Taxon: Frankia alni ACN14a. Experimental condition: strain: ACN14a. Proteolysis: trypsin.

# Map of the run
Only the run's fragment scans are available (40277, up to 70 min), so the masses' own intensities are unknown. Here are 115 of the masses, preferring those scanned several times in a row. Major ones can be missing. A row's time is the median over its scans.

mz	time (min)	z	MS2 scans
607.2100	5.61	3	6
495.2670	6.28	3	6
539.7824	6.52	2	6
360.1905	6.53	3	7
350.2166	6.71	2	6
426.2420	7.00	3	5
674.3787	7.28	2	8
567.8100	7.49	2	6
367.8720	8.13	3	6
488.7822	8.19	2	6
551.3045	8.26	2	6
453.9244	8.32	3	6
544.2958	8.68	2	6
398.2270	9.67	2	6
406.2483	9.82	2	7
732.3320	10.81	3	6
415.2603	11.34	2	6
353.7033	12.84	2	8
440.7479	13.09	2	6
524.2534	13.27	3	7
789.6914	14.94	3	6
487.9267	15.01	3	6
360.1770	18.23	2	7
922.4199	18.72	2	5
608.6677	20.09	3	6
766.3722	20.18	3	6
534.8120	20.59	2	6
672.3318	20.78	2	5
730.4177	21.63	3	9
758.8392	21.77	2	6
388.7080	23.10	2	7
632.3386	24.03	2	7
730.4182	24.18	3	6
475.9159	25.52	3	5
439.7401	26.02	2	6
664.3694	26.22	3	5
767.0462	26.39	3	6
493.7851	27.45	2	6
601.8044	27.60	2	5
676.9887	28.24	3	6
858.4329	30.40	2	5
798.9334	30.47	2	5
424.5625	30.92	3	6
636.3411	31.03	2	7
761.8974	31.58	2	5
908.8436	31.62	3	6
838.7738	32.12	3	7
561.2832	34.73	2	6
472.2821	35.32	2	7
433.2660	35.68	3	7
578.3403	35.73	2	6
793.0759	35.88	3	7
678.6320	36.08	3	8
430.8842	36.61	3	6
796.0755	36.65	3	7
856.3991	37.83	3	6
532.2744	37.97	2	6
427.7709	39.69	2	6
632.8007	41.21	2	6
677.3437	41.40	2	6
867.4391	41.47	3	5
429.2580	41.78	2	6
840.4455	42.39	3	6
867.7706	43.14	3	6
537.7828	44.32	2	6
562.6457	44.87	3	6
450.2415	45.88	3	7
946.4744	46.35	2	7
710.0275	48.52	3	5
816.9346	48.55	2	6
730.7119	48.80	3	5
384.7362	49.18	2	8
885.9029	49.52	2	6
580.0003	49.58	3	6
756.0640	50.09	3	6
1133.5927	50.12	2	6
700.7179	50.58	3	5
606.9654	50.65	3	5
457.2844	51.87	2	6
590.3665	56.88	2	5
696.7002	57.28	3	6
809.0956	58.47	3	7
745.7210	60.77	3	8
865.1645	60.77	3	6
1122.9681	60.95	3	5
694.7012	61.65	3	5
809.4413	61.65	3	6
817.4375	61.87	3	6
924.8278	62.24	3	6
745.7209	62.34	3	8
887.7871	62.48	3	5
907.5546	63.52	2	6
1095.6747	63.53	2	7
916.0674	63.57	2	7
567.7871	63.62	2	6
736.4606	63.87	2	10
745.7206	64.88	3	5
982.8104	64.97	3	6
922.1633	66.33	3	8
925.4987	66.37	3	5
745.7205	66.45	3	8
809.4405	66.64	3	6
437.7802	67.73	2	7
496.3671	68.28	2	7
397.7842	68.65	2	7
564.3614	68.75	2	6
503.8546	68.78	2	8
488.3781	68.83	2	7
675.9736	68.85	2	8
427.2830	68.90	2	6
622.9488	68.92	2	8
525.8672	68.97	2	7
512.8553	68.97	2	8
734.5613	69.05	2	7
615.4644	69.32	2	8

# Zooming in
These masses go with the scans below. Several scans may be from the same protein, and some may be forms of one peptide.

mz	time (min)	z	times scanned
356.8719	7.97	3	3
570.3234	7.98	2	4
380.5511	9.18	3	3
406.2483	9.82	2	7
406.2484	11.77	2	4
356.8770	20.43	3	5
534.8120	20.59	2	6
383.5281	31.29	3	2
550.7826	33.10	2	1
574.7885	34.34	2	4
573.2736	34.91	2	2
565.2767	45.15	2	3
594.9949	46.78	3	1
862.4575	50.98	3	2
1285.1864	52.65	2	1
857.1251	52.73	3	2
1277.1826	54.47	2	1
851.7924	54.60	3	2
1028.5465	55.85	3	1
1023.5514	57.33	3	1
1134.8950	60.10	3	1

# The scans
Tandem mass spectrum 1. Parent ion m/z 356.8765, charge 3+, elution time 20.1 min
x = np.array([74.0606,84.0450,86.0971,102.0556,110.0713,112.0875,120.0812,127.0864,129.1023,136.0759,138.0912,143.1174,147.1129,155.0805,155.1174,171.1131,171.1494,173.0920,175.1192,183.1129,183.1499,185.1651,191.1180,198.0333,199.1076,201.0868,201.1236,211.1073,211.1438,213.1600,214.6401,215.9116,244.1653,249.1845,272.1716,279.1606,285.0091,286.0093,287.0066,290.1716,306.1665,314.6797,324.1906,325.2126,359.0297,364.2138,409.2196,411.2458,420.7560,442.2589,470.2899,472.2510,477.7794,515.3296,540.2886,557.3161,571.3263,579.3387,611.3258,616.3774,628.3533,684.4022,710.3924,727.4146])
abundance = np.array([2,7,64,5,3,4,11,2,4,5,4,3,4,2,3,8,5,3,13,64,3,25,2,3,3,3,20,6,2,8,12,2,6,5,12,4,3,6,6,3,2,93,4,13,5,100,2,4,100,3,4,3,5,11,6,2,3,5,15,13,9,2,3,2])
Fragment assignments: 84.0450 = E-H2O immonium, 86.0971 = L/I immonium, 102.0556 = a1, 112.0875 = R-NH3 immonium, 143.1174 = int. VA-CO, 171.1131 = int. VA, 173.0920 = int. AE-CO, 175.1192 = y1, 185.1651 = int. VL-CO, 201.0868 = int. AE, 201.1236 = a2, 211.1073 = b2-H2O, 213.1600 = int. VL, 214.6401 = y3²⁺, 272.1716 = y2, 279.1606 = y4²⁺, 306.1665 = y5-NH3²⁺, 314.6797 = y5²⁺, 324.1906 = b3-H2O, 364.2138 = y6²⁺, 411.2458 = y3-NH3, 420.7560 = y7²⁺, 470.2899 = y8²⁺, 540.2886 = y4-NH3, 557.3161 = y4, 611.3258 = y5-NH3, 628.3533 = y5, 710.3924 = y6-NH3, 727.4146 = y6
Peptide: EVLVAERPR
Match confidence: 99%
Protein: Molecular chaperone Hsp18 (Small heat shock protein) (Hsp18, Q0RIJ5)

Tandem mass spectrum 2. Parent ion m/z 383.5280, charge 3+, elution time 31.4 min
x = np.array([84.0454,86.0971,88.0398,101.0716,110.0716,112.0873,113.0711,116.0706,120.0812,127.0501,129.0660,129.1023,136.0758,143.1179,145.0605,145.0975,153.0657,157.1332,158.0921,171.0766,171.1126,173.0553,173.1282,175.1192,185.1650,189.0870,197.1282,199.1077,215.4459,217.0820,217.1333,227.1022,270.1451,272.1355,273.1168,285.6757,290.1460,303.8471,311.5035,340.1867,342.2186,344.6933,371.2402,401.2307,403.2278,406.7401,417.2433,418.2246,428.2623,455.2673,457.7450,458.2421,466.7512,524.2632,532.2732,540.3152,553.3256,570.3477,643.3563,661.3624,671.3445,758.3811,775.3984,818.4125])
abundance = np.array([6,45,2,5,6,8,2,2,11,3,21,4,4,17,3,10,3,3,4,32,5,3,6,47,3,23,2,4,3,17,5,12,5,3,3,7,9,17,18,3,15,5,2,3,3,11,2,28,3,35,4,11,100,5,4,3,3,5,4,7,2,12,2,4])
Fragment assignments: 84.0454 = E-H2O immonium, 86.0971 = L/I immonium, 88.0398 = D immonium, 112.0873 = R-NH3 immonium, 120.0812 = F immonium, 158.0921 = y1-NH3, 175.1192 = y1, 189.0870 = a2, 217.0820 = b2, 272.1355 = y2-H2O, 273.1168 = y2-NH3, 290.1460 = y2, 311.5035 = y7³⁺, 344.6933 = y5²⁺, 401.2307 = int. PFR, 403.2278 = y3, 418.2246 = y6²⁺, 457.7450 = y7-H2O²⁺, 458.2421 = y7-NH3²⁺, 466.7512 = y7²⁺, 524.2632 = y8²⁺, 532.2732 = y4, 643.3563 = int. PFREL, 671.3445 = y5-NH3, 758.3811 = int. PFRELD, 818.4125 = y6-NH3
Peptide: TDPFRELDR
Match confidence: 99%
Protein: Molecular chaperone Hsp18 (Small heat shock protein) (Hsp18, Q0RIJ5)

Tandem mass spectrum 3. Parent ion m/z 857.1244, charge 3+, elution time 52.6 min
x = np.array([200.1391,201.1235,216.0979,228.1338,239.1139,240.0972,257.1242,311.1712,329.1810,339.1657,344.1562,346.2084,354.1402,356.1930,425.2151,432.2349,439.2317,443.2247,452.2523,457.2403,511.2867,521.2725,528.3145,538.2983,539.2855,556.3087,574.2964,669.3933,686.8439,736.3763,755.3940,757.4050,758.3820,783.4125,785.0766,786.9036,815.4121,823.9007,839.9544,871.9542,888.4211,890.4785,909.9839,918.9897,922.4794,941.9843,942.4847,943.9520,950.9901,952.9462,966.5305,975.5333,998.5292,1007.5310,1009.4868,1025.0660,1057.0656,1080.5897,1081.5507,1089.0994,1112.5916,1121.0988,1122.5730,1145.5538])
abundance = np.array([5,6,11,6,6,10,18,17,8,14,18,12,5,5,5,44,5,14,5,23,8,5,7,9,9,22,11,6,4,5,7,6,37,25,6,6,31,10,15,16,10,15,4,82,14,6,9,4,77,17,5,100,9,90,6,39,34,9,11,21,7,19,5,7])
Fragment assignments: 200.1391 = int. QV-CO, 201.1235 = b2, 216.0979 = int. SQ, 228.1338 = int. QV, 257.1242 = int. QQ, 311.1712 = b3-H2O, 329.1810 = b3, 344.1562 = int. SQQ, 356.1930 = int. QQV, 432.2349 = y3, 439.2317 = b4-H2O, 443.2247 = int. SQQV, 457.2403 = b4, 528.3145 = a5, 538.2983 = b5-H2O, 539.2855 = b5-NH3, 556.3087 = b5, 669.3933 = b6, 686.8439 = y12²⁺, 736.3763 = y13²⁺, 757.4050 = y6, 783.4125 = y15-CH4SO²⁺, 786.9036 = y14²⁺, 815.4121 = y15²⁺, 839.9544 = y16-CH4SO²⁺, 871.9542 = y16²⁺, 890.4785 = y17-CH4SO²⁺, 918.9897 = y18-CH4SO²⁺, 922.4794 = y17²⁺, 941.9843 = y18-H2O²⁺, 942.4847 = y18-NH3²⁺, 950.9901 = y18²⁺, 975.5333 = y19-CH4SO²⁺, 998.5292 = y19-H2O²⁺, 1007.5310 = y19²⁺, 1025.0660 = y20-CH4SO²⁺, 1057.0656 = y20²⁺, 1089.0994 = y21-CH4SO²⁺, 1112.5916 = y21-NH3²⁺, 1121.0988 = y21²⁺
Peptide: LSQQVLGTLGTVARPSGM[Oxidation]PIDAWR
Match confidence: 99%
Protein: Molecular chaperone Hsp18 (Small heat shock protein) (Hsp18, Q0RIJ5)

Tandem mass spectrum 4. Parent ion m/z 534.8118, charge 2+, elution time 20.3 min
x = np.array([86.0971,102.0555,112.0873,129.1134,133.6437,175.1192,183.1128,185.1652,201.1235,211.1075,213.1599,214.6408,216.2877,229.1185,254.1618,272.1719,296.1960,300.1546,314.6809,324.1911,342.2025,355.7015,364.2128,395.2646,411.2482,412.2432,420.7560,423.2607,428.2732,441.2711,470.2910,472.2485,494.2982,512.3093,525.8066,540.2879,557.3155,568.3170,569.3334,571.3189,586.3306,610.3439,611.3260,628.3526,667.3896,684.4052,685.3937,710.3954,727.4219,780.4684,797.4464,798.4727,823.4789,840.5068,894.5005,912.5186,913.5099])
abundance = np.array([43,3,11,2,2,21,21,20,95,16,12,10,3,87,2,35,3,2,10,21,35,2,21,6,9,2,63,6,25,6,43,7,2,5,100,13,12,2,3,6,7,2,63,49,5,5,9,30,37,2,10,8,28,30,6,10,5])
The same neutral mass as scan 1, at another charge and at about the same time. Recurring here: scan 1's y2, y4, y5, y5²⁺, y6, y6²⁺, y7²⁺ and y8²⁺.
Fragment assignments: 86.0971 = L/I immonium, 102.0555 = a1, 112.0873 = R-NH3 immonium, 129.1134 = R immonium, 175.1192 = y1, 185.1652 = int. VL-CO, 201.1235 = a2, 211.1075 = b2-H2O, 213.1599 = int. VL, 229.1185 = b2, 254.1618 = y2-H2O, 272.1719 = y2, 300.1546 = int. VAE, 314.6809 = y5²⁺, 324.1911 = b3-H2O, 342.2025 = b3, 355.7015 = y6-NH3²⁺, 364.2128 = y6²⁺, 411.2482 = y3-NH3, 412.2432 = y7-NH3²⁺, 420.7560 = y7²⁺, 423.2607 = b4-H2O, 428.2732 = y3, 441.2711 = b4, 470.2910 = y8²⁺, 494.2982 = b5-H2O, 512.3093 = b5, 525.8066 = p-H2O²⁺, 540.2879 = y4-NH3, 557.3155 = y4, 610.3439 = y5-H2O, 611.3260 = y5-NH3, 628.3526 = y5, 710.3954 = y6-NH3, 727.4219 = y6, 797.4464 = b7, 823.4789 = y7-NH3, 840.5068 = y7, 894.5005 = b8
Peptide: EVLVAERPR
Match confidence: 99%
Protein: Molecular chaperone Hsp18 (Small heat shock protein) (Hsp18, Q0RIJ5)

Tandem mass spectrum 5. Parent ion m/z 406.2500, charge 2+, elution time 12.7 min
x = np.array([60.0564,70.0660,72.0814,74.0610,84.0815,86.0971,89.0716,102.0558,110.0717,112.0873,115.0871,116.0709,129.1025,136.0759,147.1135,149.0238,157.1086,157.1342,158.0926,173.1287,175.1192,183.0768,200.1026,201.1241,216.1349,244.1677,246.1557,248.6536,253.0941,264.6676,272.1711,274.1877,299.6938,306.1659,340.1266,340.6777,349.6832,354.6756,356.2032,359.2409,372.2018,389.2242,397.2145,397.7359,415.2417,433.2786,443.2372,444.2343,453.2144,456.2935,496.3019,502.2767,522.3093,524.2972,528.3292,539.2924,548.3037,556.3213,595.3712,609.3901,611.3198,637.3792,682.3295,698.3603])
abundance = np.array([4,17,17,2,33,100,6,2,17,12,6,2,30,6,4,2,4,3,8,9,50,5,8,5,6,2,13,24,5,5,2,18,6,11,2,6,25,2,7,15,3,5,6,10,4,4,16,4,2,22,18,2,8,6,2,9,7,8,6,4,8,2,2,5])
Fragment assignments: 70.0660 = P immonium, 86.0971 = L/I immonium, 112.0873 = R-NH3 immonium, 157.1086 = y1-H2O, 158.0926 = y1-NH3, 175.1192 = y1, 183.0768 = b2-NH3, 200.1026 = b2, 356.2032 = b3, 359.2409 = y3, 397.7359 = p-NH3²⁺, 456.2935 = y4, 496.3019 = a5, 524.2972 = b5, 595.3712 = y5-NH3, 637.3792 = b6
Peptide: AQRPALR
Match confidence: 99%
Protein: Molecular chaperone Hsp18 (Small heat shock protein) (Hsp18, Q0RIJ5)

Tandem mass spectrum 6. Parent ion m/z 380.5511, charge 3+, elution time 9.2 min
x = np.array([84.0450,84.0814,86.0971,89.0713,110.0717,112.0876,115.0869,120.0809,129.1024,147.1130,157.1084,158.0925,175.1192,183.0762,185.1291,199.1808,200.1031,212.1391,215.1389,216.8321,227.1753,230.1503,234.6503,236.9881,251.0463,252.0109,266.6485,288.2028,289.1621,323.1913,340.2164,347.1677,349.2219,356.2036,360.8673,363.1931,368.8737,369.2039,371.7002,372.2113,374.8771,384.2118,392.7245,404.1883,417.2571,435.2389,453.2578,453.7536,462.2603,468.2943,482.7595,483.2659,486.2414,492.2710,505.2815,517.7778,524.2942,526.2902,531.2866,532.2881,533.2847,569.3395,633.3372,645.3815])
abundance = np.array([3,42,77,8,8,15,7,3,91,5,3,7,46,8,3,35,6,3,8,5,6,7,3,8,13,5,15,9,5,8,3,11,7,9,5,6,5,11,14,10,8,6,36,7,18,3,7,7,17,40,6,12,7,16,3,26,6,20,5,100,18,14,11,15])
Relative to scan 5, the neutral mass is about 328.15 Da heavier. Shared peaks include that scan's b2, b3, b5 and y1.
Fragment assignments: 84.0450 = Q-NH3 immonium, 86.0971 = L/I immonium, 112.0876 = R-NH3 immonium, 157.1084 = y1-H2O, 158.0925 = y1-NH3, 175.1192 = y1, 183.0762 = b2-NH3, 200.1031 = b2, 347.1677 = y3, 356.2036 = b3, 374.8771 = p-NH3³⁺, 384.2118 = y7-NH3²⁺, 392.7245 = y7²⁺, 453.2578 = b4, 462.2603 = y8-NH3²⁺, 483.2659 = b9²⁺, 486.2414 = y4-NH3, 524.2942 = b5, 526.2902 = y9-NH3²⁺
Peptide: AQRPALRGDR
Match confidence: 99%
Protein: Molecular chaperone Hsp18 (Small heat shock protein) (Hsp18, Q0RIJ5)

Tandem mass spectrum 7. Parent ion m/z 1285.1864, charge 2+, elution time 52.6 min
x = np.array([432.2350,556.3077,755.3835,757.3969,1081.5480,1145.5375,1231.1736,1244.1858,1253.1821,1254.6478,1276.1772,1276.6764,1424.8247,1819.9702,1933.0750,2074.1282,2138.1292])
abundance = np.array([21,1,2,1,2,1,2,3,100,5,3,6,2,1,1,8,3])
Same neutral mass as scan 3, in a different charge state and at about the same time. Shared peaks include scan 3's b5, y3 and y6.
Fragment assignments: 432.2350 = y3, 556.3077 = b5, 757.3969 = y6, 1081.5480 = y10-CH4SO, 1145.5375 = y10, 1253.1821 = p-CH4SO²⁺, 1276.1772 = p-H2O²⁺, 1276.6764 = p-NH3²⁺, 1424.8247 = b14, 2074.1282 = b21-CH4SO, 2138.1292 = b21
Peptide: LSQQVLGTLGTVARPSGM[Oxidation]PIDAWR
Match confidence: 60%
Protein: Molecular chaperone Hsp18 (Small heat shock protein) (Hsp18, Q0RIJ5), if the peptide is right

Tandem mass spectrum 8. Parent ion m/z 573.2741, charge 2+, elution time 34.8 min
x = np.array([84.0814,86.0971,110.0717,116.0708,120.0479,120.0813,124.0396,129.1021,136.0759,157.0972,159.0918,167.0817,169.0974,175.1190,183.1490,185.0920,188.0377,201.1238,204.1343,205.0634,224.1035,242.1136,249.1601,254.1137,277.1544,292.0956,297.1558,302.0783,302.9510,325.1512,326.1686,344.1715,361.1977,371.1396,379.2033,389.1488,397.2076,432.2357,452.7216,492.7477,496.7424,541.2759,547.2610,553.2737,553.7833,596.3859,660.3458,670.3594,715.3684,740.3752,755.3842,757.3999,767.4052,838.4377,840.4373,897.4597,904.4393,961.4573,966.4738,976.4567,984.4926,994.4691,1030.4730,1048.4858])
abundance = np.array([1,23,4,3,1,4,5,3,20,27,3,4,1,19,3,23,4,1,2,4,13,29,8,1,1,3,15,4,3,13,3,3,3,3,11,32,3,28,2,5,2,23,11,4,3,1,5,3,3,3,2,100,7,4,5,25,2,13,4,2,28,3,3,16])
Fragment assignments: 86.0971 = L/I immonium, 157.0972 = a2, 159.0918 = W immonium, 167.0817 = b2-H2O, 175.1190 = y1, 185.0920 = b2, 205.0634 = int. GM[Oxidation], 224.1035 = b3-H2O, 242.1136 = b3, 292.0956 = int. SGM[Oxidation], 325.1512 = b4-CH4SO, 326.1686 = int. PID, 344.1715 = y2-NH3, 361.1977 = y2, 371.1396 = b4-H2O, 379.2033 = y6²⁺, 389.1488 = b4, 397.2076 = int. PIDA, 432.2357 = y3, 452.7216 = y7²⁺, 541.2759 = p-CH4SO²⁺, 547.2610 = y4, 660.3458 = y5, 740.3752 = y6-NH3, 757.3999 = y6, 840.4373 = y7-CH4SO, 897.4597 = y8-CH4SO, 904.4393 = y7, 961.4573 = y8, 984.4926 = y9-CH4SO, 1030.4730 = y9-H2O, 1048.4858 = y9
Peptide: PSGM[Oxidation]PIDAWR
Match confidence: 99%
Protein: Molecular chaperone Hsp18 (Small heat shock protein) (Hsp18, Q0RIJ5)

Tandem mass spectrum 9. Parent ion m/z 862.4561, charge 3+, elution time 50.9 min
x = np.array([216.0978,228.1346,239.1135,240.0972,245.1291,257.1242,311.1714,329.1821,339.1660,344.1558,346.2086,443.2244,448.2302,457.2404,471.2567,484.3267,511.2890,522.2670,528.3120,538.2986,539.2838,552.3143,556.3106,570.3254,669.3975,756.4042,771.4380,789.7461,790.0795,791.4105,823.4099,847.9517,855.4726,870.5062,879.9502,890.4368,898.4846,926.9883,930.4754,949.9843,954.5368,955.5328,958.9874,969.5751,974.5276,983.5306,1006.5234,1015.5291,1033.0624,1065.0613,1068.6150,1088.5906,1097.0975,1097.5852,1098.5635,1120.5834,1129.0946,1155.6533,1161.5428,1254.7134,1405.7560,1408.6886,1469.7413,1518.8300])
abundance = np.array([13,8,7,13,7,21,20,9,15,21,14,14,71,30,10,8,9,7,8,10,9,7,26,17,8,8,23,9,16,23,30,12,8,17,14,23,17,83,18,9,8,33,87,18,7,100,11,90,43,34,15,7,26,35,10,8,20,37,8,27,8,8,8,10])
Fragment assignments: 311.1714 = b3-H2O, 329.1821 = b3, 344.1558 = int. SQQ, 443.2244 = int. SQQV, 448.2302 = y3, 457.2404 = b4, 528.3120 = a5, 538.2986 = b5-H2O, 539.2838 = b5-NH3, 556.3106 = b5, 669.3975 = b6, 791.4105 = y15-CH4SO²⁺, 823.4099 = y15²⁺, 847.9517 = y16-CH4SO²⁺, 879.9502 = y16²⁺, 926.9883 = y18-CH4SO²⁺, 930.4754 = y17²⁺, 949.9843 = y18-H2O²⁺, 958.9874 = y18²⁺, 983.5306 = y19-CH4SO²⁺, 1006.5234 = y19-H2O²⁺, 1015.5291 = y19²⁺, 1033.0624 = y20-CH4SO²⁺, 1065.0613 = y20²⁺, 1097.0975 = y21-CH4SO²⁺, 1120.5834 = y21-NH3²⁺, 1129.0946 = y21²⁺, 1161.5428 = y10, 1469.7413 = y13-H2O
Peptide: LSQQVLGTLGTVARPSGM[Oxidation]PIDAW[Oxidation]R
Match confidence: 40%
Protein: Molecular chaperone Hsp18 (Small heat shock protein) (Hsp18, Q0RIJ5), if the peptide is right

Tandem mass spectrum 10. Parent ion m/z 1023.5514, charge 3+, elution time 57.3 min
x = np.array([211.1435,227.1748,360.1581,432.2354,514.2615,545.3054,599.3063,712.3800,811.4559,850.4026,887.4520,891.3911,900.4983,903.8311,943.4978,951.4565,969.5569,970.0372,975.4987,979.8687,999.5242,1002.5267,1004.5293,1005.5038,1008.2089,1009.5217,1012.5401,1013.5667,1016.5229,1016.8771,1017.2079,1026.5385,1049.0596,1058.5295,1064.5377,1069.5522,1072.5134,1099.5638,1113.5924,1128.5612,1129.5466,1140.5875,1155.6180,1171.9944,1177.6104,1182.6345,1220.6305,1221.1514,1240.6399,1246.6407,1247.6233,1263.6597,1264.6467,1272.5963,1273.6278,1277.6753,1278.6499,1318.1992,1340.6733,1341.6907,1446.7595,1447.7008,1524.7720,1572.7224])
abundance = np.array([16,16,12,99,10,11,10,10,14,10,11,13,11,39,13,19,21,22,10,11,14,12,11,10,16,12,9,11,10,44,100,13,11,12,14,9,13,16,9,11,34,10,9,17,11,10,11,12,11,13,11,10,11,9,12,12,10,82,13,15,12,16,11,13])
Fragment assignments: 211.1435 = int. PI, 432.2354 = y3, 514.2615 = b4, 903.8311 = y25³⁺, 969.5569 = b18²⁺, 979.8687 = y27³⁺, 999.5242 = y19²⁺, 1016.8771 = p-H2O³⁺, 1017.2079 = p-NH3³⁺, 1049.0596 = y20²⁺, 1069.5522 = b9, 1129.5466 = y10, 1155.6180 = b22²⁺, 1182.6345 = b10, 1220.6305 = y23²⁺, 1318.1992 = b25²⁺, 1446.7595 = b27²⁺
Peptide: ELDRLSQQVLGTLGTVARPSGMPIDAWR isolated at M+2
Match confidence: 90%
Protein: Molecular chaperone Hsp18 (Small heat shock protein) (Hsp18, Q0RIJ5)

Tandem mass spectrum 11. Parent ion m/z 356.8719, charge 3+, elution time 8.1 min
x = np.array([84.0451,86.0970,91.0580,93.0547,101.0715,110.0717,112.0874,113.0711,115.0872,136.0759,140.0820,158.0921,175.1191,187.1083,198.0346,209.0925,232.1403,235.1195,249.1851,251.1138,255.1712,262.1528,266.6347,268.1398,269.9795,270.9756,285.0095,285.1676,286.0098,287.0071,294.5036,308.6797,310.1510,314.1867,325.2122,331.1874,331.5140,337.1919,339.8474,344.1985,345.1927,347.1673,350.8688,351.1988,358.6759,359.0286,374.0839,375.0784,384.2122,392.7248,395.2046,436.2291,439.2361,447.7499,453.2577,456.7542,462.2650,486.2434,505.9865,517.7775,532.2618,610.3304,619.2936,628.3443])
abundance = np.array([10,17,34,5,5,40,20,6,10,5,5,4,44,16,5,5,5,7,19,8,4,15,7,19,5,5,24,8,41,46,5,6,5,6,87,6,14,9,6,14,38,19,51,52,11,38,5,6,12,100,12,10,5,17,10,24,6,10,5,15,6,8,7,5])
Compared with scan 6, this peptide measures about 71.04 Da lighter. Shared peaks include that scan's y1, y3 and y7²⁺. Shifted by that mass, divided by the ion's charge: scan 6's b3 to 285.1676 (b2 here), b5 to 453.2577 (b4 here), b9²⁺ to 447.7499 (b8²⁺ here).
Fragment assignments: 84.0451 = Q-NH3 immonium, 86.0970 = L/I immonium, 101.0715 = a1, 112.0874 = R-NH3 immonium, 158.0921 = y1-NH3, 175.1191 = y1, 262.1528 = y7³⁺, 268.1398 = b2-NH3, 285.1676 = b2, 308.6797 = y5²⁺, 314.1867 = y8³⁺, 344.1985 = y6²⁺, 347.1673 = y3, 350.8688 = p-H2O³⁺, 351.1988 = p-NH3³⁺, 384.2122 = y7-NH3²⁺, 392.7248 = y7²⁺, 436.2291 = b4-NH3, 439.2361 = b8-NH3²⁺, 447.7499 = b8²⁺, 453.2577 = b4, 462.2650 = y8-NH3²⁺, 486.2434 = y4-NH3, 610.3304 = int. PALRGD
Peptide: QRPALRGDR
Match confidence: 99%
Protein: Molecular chaperone Hsp18 (Small heat shock protein) (Hsp18, Q0RIJ5)

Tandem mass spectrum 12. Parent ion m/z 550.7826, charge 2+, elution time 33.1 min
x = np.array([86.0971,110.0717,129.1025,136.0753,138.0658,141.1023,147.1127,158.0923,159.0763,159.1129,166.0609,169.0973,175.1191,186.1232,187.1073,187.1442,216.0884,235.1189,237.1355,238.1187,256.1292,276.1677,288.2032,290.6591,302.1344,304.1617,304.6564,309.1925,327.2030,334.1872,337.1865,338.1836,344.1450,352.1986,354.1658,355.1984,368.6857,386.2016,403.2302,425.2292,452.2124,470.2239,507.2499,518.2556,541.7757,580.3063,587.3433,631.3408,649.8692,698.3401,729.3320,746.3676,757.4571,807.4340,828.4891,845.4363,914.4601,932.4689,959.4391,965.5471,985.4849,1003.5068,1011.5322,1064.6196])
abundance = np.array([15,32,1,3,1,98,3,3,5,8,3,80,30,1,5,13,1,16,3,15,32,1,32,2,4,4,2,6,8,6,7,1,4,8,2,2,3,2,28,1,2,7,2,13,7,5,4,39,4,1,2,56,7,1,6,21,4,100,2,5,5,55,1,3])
Fragment assignments: 86.0971 = L/I immonium, 141.1023 = a2, 158.0923 = y1-NH3, 159.0763 = int. AS, 159.1129 = int. SV-CO, 169.0973 = b2, 175.1191 = y1, 187.1073 = int. SV, 238.1187 = b3-H2O, 256.1292 = b3, 302.1344 = int. SVD, 304.1617 = y2, 327.2030 = a4, 337.1865 = b4-H2O, 344.1450 = int. DLD, 355.1984 = b4, 386.2016 = y3-NH3, 403.2302 = y3, 452.2124 = b5-H2O, 470.2239 = b5, 518.2556 = y4, 541.7757 = p-H2O²⁺, 631.3408 = y5, 698.3401 = b7, 746.3676 = y6, 845.4363 = y7, 914.4601 = y8-H2O, 932.4689 = y8, 1003.5068 = y9
Peptide: PASVDLDVER
Match confidence: 99%
Protein: Molecular chaperone Hsp18 (Small heat shock protein) (Hsp18, Q0RIJ5)

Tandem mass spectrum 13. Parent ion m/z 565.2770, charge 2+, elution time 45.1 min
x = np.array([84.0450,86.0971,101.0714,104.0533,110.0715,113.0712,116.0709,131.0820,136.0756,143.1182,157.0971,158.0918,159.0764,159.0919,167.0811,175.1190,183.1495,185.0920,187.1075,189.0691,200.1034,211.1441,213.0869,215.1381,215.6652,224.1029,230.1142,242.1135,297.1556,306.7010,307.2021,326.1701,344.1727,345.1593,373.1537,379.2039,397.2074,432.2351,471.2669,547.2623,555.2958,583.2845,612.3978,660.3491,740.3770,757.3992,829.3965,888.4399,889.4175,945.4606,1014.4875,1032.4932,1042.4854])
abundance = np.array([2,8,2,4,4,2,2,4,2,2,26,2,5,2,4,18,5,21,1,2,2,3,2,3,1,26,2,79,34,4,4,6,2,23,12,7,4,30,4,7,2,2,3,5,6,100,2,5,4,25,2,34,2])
Against scan 8, this peptide measures about 15.99 Da lighter. Recurring here: scan 8's b2, b3, y1, y3, y4, y5, y6 and y6²⁺. Shifted by that mass: that scan's b4 to 373.1537, y7 to 888.4399, y8 to 945.4606, y9 to 1032.4932.
Fragment assignments: 86.0971 = L/I immonium, 104.0533 = M immonium, 157.0971 = a2, 158.0918 = y1-NH3, 159.0919 = W immonium, 167.0811 = b2-H2O, 175.1190 = y1, 183.1495 = int. PI-CO, 185.0920 = b2, 189.0691 = int. GM, 211.1441 = int. PI, 224.1029 = b3-H2O, 242.1135 = b3, 326.1701 = int. PID, 344.1727 = y2-NH3, 345.1593 = a4, 373.1537 = b4, 379.2039 = y6²⁺, 397.2074 = int. PIDA, 432.2351 = y3, 547.2623 = y4, 583.2845 = int. PIDAW, 660.3491 = y5, 740.3770 = y6-NH3, 757.3992 = y6, 888.4399 = y7, 945.4606 = y8, 1014.4875 = y9-H2O, 1032.4932 = y9
Peptide: PSGMPIDAWR
Match confidence: 99%
Protein: Molecular chaperone Hsp18 (Small heat shock protein) (Hsp18, Q0RIJ5)

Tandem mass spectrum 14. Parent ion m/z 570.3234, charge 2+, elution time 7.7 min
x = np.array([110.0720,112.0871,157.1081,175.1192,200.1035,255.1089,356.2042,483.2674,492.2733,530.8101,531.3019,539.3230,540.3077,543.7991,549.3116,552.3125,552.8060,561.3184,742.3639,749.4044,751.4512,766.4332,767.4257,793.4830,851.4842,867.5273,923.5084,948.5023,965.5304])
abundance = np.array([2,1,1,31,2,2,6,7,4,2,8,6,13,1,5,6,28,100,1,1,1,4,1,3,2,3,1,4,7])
Same neutral mass as scan 6, in a different charge state. The peaks in common include that scan's b2, b3, b9²⁺ and y1.
Fragment assignments: 112.0871 = R-NH3 immonium, 157.1081 = y1-H2O, 175.1192 = y1, 200.1035 = b2, 356.2042 = b3, 483.2674 = b9²⁺, 561.3184 = p-H2O²⁺, 766.4332 = y7-H2O, 793.4830 = b7, 948.5023 = b9-NH3, 965.5304 = b9
Peptide: AQRPALRGDR
Match confidence: 90%
Protein: Molecular chaperone Hsp18 (Small heat shock protein) (Hsp18, Q0RIJ5)

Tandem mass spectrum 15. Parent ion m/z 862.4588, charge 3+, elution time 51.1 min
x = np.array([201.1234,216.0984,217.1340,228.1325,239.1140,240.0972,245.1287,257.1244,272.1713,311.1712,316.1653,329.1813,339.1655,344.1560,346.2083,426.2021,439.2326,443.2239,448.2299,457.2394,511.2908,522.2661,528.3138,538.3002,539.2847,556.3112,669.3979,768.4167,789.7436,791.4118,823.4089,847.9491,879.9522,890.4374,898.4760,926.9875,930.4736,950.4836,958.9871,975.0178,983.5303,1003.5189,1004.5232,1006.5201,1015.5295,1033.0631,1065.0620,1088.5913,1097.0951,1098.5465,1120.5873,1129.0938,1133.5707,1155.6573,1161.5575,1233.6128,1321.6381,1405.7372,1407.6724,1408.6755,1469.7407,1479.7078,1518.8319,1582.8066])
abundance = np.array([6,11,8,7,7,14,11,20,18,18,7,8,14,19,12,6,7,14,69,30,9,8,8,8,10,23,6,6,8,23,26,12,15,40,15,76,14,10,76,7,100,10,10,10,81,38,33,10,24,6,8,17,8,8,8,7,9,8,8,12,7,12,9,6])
Fragment assignments: 201.1234 = b2, 216.0984 = int. SQ, 228.1325 = int. QV, 257.1244 = int. QQ, 311.1712 = b3-H2O, 329.1813 = b3, 344.1560 = int. SQQ, 439.2326 = b4-H2O, 443.2239 = int. SQQV, 448.2299 = y3, 457.2394 = b4, 528.3138 = a5, 538.3002 = b5-H2O, 539.2847 = b5-NH3, 556.3112 = b5, 669.3979 = b6, 791.4118 = y15-CH4SO²⁺, 823.4089 = y15²⁺, 847.9491 = y16-CH4SO²⁺, 879.9522 = y16²⁺, 898.4760 = b18-NH3²⁺, 926.9875 = y18-CH4SO²⁺, 930.4736 = y17²⁺, 958.9871 = y18²⁺, 983.5303 = y19-CH4SO²⁺, 1006.5201 = y19-H2O²⁺, 1015.5295 = y19²⁺, 1033.0631 = y20-CH4SO²⁺, 1065.0620 = y20²⁺, 1097.0951 = y21-CH4SO²⁺, 1120.5873 = y21-NH3²⁺, 1129.0938 = y21²⁺, 1469.7407 = y13-H2O
Peptide: LSQQVLGTLGTVARPSGM[Oxidation]PIDAW[Oxidation]R
Match confidence: 40%
Protein: Molecular chaperone Hsp18 (Small heat shock protein) (Hsp18, Q0RIJ5), if the peptide is right

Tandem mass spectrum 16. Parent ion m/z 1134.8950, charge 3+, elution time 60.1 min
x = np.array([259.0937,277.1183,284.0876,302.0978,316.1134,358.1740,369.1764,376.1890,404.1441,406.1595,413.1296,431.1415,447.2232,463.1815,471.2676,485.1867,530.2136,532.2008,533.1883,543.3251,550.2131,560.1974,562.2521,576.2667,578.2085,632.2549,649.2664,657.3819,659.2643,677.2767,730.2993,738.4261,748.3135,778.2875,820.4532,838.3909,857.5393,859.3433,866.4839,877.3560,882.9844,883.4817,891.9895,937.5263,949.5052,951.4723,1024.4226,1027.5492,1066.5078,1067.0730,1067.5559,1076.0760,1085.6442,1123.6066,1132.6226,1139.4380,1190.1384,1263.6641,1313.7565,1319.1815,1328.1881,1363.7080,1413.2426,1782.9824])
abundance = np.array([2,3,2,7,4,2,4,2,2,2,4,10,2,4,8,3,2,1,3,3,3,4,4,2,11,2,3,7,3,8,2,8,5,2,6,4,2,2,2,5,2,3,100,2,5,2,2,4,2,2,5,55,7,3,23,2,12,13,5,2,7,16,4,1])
Fragment assignments: 259.0937 = int. EE, 277.1183 = int. EF, 284.0876 = b3-H2O, 302.0978 = b3, 316.1134 = int. GEE, 358.1740 = int. EFV-H2O, 369.1764 = int. PGVD, 376.1890 = int. EFV, 406.1595 = int. EEF, 413.1296 = b4-H2O, 431.1415 = b4, 447.2232 = int. EFVA, 463.1815 = int. GEEF, 543.3251 = y9²⁺, 550.2131 = a5, 560.1974 = b5-H2O, 578.2085 = b5, 657.3819 = y11²⁺, 659.2643 = b6-H2O, 677.2767 = b6, 730.2993 = b7-H2O, 748.3135 = b7, 857.5393 = y7, 859.3433 = b8-H2O, 877.3560 = b8, 882.9844 = y16-H2O²⁺, 883.4817 = y16-NH3²⁺, 891.9895 = y16²⁺, 949.5052 = y17²⁺, 1024.4226 = b9, 1027.5492 = y19²⁺, 1067.0730 = y20-H2O²⁺, 1067.5559 = y20-NH3²⁺, 1076.0760 = y20²⁺, 1085.6442 = y9, 1123.6066 = y21-H2O²⁺, 1132.6226 = y21²⁺, 1190.1384 = y22²⁺, 1263.6641 = y23²⁺, 1313.7565 = y11, 1319.1815 = y24-H2O²⁺, 1328.1881 = y24²⁺, 1363.7080 = y25²⁺, 1413.2426 = y26²⁺, 1782.9824 = y16
Peptide: DGEEFVAEFDLPGVDPASVDLDVERNVLTVR
Match confidence: 99%
Protein: Molecular chaperone Hsp18 (Small heat shock protein) (Hsp18, Q0RIJ5)

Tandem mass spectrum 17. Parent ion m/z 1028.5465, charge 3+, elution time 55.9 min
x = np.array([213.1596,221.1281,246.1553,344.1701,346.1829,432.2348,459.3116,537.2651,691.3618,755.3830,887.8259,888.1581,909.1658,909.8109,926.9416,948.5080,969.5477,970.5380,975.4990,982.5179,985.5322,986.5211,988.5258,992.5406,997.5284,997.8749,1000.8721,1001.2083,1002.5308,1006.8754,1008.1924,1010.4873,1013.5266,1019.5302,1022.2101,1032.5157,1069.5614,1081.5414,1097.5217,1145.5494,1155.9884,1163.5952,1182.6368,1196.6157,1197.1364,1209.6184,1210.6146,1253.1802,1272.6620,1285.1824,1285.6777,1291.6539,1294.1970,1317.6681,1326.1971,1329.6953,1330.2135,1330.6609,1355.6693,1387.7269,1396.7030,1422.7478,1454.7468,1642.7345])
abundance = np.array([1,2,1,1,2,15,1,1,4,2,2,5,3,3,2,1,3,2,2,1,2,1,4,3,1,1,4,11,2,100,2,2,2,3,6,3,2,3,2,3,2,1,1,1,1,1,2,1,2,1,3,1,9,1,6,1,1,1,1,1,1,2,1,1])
Fragment assignments: 344.1701 = y2-NH3, 432.2348 = y3, 969.5477 = b18²⁺, 1006.8754 = p-CH4SO³⁺, 1022.2101 = p-H2O³⁺, 1069.5614 = b9, 1081.5414 = y10-CH4SO, 1145.5494 = y10, 1163.5952 = b22²⁺, 1182.6368 = b10, 1253.1802 = y24-CH4SO²⁺, 1285.1824 = y24²⁺, 1285.6777 = y24²⁺+i, 1317.6681 = b25-NH3²⁺, 1326.1971 = b25²⁺, 1355.6693 = y12-NH3, 1454.7468 = b27²⁺
Peptide: ELDRLSQQVLGTLGTVARPSGM[Oxidation]PIDAWR isolated at M+1
Match confidence: 90%
Protein: Molecular chaperone Hsp18 (Small heat shock protein) (Hsp18, Q0RIJ5)

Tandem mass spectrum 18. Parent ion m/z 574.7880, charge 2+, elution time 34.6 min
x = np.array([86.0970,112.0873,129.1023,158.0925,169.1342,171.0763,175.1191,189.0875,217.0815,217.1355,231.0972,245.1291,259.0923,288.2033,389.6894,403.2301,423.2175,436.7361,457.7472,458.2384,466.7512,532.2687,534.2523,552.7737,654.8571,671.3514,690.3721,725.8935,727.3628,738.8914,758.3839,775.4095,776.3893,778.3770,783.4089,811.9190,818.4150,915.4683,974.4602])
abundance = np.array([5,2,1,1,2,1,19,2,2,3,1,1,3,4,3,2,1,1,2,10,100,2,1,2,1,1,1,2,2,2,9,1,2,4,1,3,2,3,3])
Same neutral mass as scan 2, at another charge, but 3 min later. The peaks in common include scan 2's b2, y1, y3, y4 and y7²⁺.
Fragment assignments: 86.0970 = L/I immonium, 112.0873 = R-NH3 immonium, 158.0925 = y1-NH3, 175.1191 = y1, 189.0875 = a2, 217.0815 = b2, 217.1355 = int. PF-CO, 245.1291 = int. PF, 403.2301 = y3, 457.7472 = y7-H2O²⁺, 458.2384 = y7-NH3²⁺, 466.7512 = y7²⁺, 532.2687 = y4, 671.3514 = y5-NH3, 758.3839 = int. PFRELD, 818.4150 = y6-NH3, 915.4683 = y7-NH3, 974.4602 = b8
Peptide: TDPFRELDR
Match confidence: 95%
Protein: Molecular chaperone Hsp18 (Small heat shock protein) (Hsp18, Q0RIJ5)

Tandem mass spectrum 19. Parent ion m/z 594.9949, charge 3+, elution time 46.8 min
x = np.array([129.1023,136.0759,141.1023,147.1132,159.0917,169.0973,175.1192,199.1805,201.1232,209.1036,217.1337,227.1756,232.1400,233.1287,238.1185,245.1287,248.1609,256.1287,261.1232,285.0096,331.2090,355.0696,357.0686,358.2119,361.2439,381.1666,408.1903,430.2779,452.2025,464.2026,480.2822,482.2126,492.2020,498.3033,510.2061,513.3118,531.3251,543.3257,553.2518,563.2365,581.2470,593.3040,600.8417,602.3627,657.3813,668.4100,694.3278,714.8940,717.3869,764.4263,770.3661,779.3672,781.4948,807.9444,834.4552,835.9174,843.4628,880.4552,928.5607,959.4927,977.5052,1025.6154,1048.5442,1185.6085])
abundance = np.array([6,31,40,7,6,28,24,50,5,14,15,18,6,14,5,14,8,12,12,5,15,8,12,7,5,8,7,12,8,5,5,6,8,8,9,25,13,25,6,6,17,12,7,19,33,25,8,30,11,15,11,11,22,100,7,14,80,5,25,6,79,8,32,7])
Against scan 12, the neutral mass is about 682.41 Da heavier. Recurring here: scan 12's b2, b3 and y1.
Fragment assignments: 141.1023 = a2, 169.0973 = b2, 175.1192 = y1, 238.1185 = b3-H2O, 256.1287 = b3, 358.2119 = y3-NH3, 543.3257 = y9²⁺, 600.8417 = y10²⁺, 657.3813 = y11²⁺, 714.8940 = y12²⁺, 764.4263 = y13²⁺, 807.9444 = y14²⁺, 834.4552 = y15-H2O²⁺, 843.4628 = y15²⁺
Peptide: PASVDLDVERNVLTVR
Match confidence: 99%
Protein: Molecular chaperone Hsp18 (Small heat shock protein) (Hsp18, Q0RIJ5)

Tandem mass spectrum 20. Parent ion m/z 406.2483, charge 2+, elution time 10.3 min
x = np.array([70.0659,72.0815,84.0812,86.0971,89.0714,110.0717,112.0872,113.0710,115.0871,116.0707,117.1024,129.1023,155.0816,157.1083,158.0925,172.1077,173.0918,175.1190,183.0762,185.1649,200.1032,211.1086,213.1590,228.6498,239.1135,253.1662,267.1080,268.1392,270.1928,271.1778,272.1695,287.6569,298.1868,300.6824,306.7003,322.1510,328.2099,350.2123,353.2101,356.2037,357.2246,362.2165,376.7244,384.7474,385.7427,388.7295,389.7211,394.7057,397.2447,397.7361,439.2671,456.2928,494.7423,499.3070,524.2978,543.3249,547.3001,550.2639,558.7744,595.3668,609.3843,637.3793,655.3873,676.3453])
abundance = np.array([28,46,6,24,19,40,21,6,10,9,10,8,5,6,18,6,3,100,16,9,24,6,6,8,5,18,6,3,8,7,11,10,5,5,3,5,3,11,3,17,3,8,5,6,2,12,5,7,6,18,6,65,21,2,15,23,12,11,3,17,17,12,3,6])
Same precursor as scan 5, but 2 min earlier. Recurring here: scan 5's b2, b3, b5, b6, y1 and y4.
Fragment assignments: 70.0659 = P immonium, 86.0971 = L/I immonium, 112.0872 = R-NH3 immonium, 157.1083 = y1-H2O, 158.0925 = y1-NH3, 172.1077 = a2, 175.1190 = y1, 183.0762 = b2-NH3, 200.1032 = b2, 228.6498 = y4²⁺, 270.1928 = y2-H2O, 271.1778 = y2-NH3, 298.1868 = y5-NH3²⁺, 306.7003 = y5²⁺, 328.2099 = a3, 356.2037 = b3, 362.2165 = y6-NH3²⁺, 397.2447 = p-H2O²⁺, 397.7361 = p-NH3²⁺, 439.2671 = y4-NH3, 456.2928 = y4, 524.2978 = b5, 595.3668 = y5-NH3, 609.3843 = a6, 637.3793 = b6
Peptide: AQRPALR
Match confidence: 90%
Protein: Molecular chaperone Hsp18 (Small heat shock protein) (Hsp18, Q0RIJ5)

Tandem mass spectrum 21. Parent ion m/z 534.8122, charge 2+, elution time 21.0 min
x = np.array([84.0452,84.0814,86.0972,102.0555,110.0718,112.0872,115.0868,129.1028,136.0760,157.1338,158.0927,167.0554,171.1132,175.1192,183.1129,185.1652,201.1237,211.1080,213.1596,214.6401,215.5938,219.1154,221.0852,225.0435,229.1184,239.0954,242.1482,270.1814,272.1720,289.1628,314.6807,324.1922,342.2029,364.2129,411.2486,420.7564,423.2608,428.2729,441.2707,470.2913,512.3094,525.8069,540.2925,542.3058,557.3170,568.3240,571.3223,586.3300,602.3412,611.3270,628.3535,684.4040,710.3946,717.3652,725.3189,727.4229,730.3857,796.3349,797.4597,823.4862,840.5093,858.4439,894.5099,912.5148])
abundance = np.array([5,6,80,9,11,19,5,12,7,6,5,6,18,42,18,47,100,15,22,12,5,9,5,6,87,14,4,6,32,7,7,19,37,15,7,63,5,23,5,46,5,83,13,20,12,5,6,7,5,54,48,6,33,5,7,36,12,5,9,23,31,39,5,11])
Same precursor as scan 4. The peaks in common include scan 4's y4, y5, y5²⁺, y6, y6²⁺, y7, y7²⁺ and y8²⁺.
Fragment assignments: 84.0452 = E-H2O immonium, 86.0972 = L/I immonium, 102.0555 = a1, 112.0872 = R-NH3 immonium, 158.0927 = y1-NH3, 171.1132 = int. VA, 175.1192 = y1, 201.1237 = a2, 211.1080 = b2-H2O, 229.1184 = b2, 272.1720 = y2, 314.6807 = y5²⁺, 324.1922 = b3-H2O, 342.2029 = b3, 364.2129 = y6²⁺, 411.2486 = y3-NH3, 420.7564 = y7²⁺, 423.2608 = b4-H2O, 428.2729 = y3, 441.2707 = b4, 470.2913 = y8²⁺, 512.3094 = b5, 525.8069 = p-H2O²⁺, 540.2925 = y4-NH3, 557.3170 = y4, 611.3270 = y5-NH3, 628.3535 = y5, 710.3946 = y6-NH3, 727.4229 = y6, 797.4597 = b7, 823.4862 = y7-NH3, 840.5093 = y7, 894.5099 = b8
Peptide: EVLVAERPR
Match confidence: 99%
Protein: Molecular chaperone Hsp18 (Small heat shock protein) (Hsp18, Q0RIJ5)
Probable second peptide in the scan: VLGASTPAQAR/2 at m/z 535.80, with 213.1596 = b2, 270.1814 = b3, 542.3058 = y5, 730.3857 = y7, 858.4439 = y9

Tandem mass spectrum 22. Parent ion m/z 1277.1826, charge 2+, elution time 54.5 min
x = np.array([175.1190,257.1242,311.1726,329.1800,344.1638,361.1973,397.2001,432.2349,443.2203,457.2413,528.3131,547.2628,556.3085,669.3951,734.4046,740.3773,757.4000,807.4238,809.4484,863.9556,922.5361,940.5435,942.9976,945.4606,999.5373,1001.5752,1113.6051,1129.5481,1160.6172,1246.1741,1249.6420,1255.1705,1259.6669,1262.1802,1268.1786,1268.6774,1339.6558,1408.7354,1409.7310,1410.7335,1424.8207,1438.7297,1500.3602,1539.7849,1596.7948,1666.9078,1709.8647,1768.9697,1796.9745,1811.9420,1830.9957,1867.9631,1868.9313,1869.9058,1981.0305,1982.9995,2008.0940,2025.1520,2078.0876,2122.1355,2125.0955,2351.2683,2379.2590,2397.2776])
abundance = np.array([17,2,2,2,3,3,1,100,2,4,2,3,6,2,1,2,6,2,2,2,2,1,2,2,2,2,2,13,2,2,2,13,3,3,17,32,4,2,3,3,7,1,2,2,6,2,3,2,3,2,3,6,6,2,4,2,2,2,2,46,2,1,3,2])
Against scan 3, the neutral mass is about 16.00 Da lighter. The peaks in common include scan 3's b3, b4, b5, b6, y3 and y6. Moved by the same mass, divided by the ion's charge: that scan's y15²⁺ to 807.4238, y16²⁺ to 863.9556, y18²⁺ to 942.9976, y19²⁺ to 999.5373.
Fragment assignments: 175.1190 = y1, 257.1242 = int. QQ, 311.1726 = b3-H2O, 329.1800 = b3, 361.1973 = y2, 432.2349 = y3, 457.2413 = b4, 528.3131 = a5, 547.2628 = y4, 556.3085 = b5, 669.3951 = b6, 740.3773 = y6-NH3, 757.4000 = y6, 807.4238 = y15²⁺, 809.4484 = b8-H2O, 863.9556 = y16²⁺, 922.5361 = b9-H2O, 940.5435 = b9, 942.9976 = y18²⁺, 945.4606 = y8, 999.5373 = y19²⁺, 1129.5481 = y10, 1268.1786 = p-H2O²⁺, 1268.6774 = p-NH3²⁺, 1339.6558 = y12-NH3, 1424.8207 = b14, 1438.7297 = y13-NH3, 1539.7849 = y14-NH3, 1596.7948 = y15-NH3, 1709.8647 = y16-NH3, 1768.9697 = a18, 1796.9745 = b18, 1867.9631 = y18-NH3, 1981.0305 = y19-NH3, 2122.1355 = b21, 2351.2683 = a23, 2379.2590 = b23
Peptide: LSQQVLGTLGTVARPSGMPIDAWR
Match confidence: 99%
Protein: Molecular chaperone Hsp18 (Small heat shock protein) (Hsp18, Q0RIJ5)

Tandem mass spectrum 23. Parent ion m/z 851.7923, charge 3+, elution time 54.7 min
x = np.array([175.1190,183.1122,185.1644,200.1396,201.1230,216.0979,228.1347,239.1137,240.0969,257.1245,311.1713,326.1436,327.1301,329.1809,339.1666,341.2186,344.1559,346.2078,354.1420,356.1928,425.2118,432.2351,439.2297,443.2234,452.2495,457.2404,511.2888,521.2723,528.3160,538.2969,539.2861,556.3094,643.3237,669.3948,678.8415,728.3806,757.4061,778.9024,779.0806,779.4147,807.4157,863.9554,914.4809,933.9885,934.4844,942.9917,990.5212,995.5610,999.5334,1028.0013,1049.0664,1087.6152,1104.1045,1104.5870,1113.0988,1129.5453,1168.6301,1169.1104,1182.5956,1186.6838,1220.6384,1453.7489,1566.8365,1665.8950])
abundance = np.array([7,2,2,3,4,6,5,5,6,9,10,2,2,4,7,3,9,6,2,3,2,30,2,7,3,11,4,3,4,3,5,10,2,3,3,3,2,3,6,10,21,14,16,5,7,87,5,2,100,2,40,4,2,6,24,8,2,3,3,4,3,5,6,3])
Same neutral mass as scan 22, in a different charge state and at about the same time. Shared peaks include that scan's y1, y3, y6, y10, y15²⁺, y16²⁺, y18²⁺ and y19²⁺.
Fragment assignments: 175.1190 = y1, 183.1122 = b2-H2O, 200.1396 = int. QV-CO, 201.1230 = b2, 216.0979 = int. SQ, 228.1347 = int. QV, 257.1245 = int. QQ, 311.1713 = b3-H2O, 326.1436 = int. SQQ-H2O, 329.1809 = b3, 341.2186 = int. QVL, 344.1559 = int. SQQ, 356.1928 = int. QQV, 432.2351 = y3, 439.2297 = b4-H2O, 443.2234 = int. SQQV, 457.2404 = b4, 528.3160 = a5, 538.2969 = b5-H2O, 539.2861 = b5-NH3, 556.3094 = b5, 643.3237 = y11²⁺, 669.3948 = b6, 678.8415 = y12²⁺, 728.3806 = y13²⁺, 757.4061 = y6, 778.9024 = y14²⁺, 807.4157 = y15²⁺, 863.9554 = y16²⁺, 914.4809 = y17²⁺, 933.9885 = y18-H2O²⁺, 934.4844 = y18-NH3²⁺, 942.9917 = y18²⁺, 990.5212 = y19-H2O²⁺, 999.5334 = y19²⁺, 1049.0664 = y20²⁺, 1104.5870 = y21-NH3²⁺, 1113.0988 = y21²⁺, 1129.5453 = y10, 1220.6384 = y23²⁺
Peptide: LSQQVLGTLGTVARPSGMPIDAWR
Match confidence: 99%
Protein: Molecular chaperone Hsp18 (Small heat shock protein) (Hsp18, Q0RIJ5)

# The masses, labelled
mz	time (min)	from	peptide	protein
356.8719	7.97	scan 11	QRPALRGDR	Hsp18
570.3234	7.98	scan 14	AQRPALRGDR	Hsp18
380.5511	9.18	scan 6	AQRPALRGDR	Hsp18
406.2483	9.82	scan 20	AQRPALR	Hsp18
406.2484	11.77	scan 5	AQRPALR	Hsp18
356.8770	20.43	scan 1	EVLVAERPR	Hsp18
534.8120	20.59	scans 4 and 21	EVLVAERPR	Hsp18
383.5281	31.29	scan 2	TDPFRELDR	Hsp18
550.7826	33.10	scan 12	PASVDLDVER	Hsp18
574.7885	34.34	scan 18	TDPFRELDR	Hsp18
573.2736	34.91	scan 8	PSGM[Oxidation]PIDAWR	Hsp18
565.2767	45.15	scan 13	PSGMPIDAWR	Hsp18
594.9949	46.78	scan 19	PASVDLDVERNVLTVR	Hsp18
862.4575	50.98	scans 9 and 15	LSQQVLGTLGTVARPSGM[Oxidation]PIDAW[Oxidation]R (only a guess)	Hsp18, if the peptide is right
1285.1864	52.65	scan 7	LSQQVLGTLGTVARPSGM[Oxidation]PIDAWR (uncertain)	Hsp18, if the peptide is right
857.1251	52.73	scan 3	LSQQVLGTLGTVARPSGM[Oxidation]PIDAWR	Hsp18
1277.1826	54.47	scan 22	LSQQVLGTLGTVARPSGMPIDAWR	Hsp18
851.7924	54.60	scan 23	LSQQVLGTLGTVARPSGMPIDAWR	Hsp18
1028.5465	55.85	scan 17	ELDRLSQQVLGTLGTVARPSGM[Oxidation]PIDAWR isolated at M+1	Hsp18
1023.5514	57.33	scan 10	ELDRLSQQVLGTLGTVARPSGMPIDAWR isolated at M+2	Hsp18
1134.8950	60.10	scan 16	DGEEFVAEFDLPGVDPASVDLDVERNVLTVR	Hsp18

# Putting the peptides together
- Scans 1, 2, 3, 4, 5, 6, 8, 10, 11, 12, 13, 14, 16, 17, 18, 19, 20, 21, 22 and 23: 11 peptides of Molecular chaperone Hsp18 (Small heat shock protein) (Hsp18, Q0RIJ5). These scans cover residues 5-87 of its 143 residues. Scans 7, 9 and 15 may belong here too.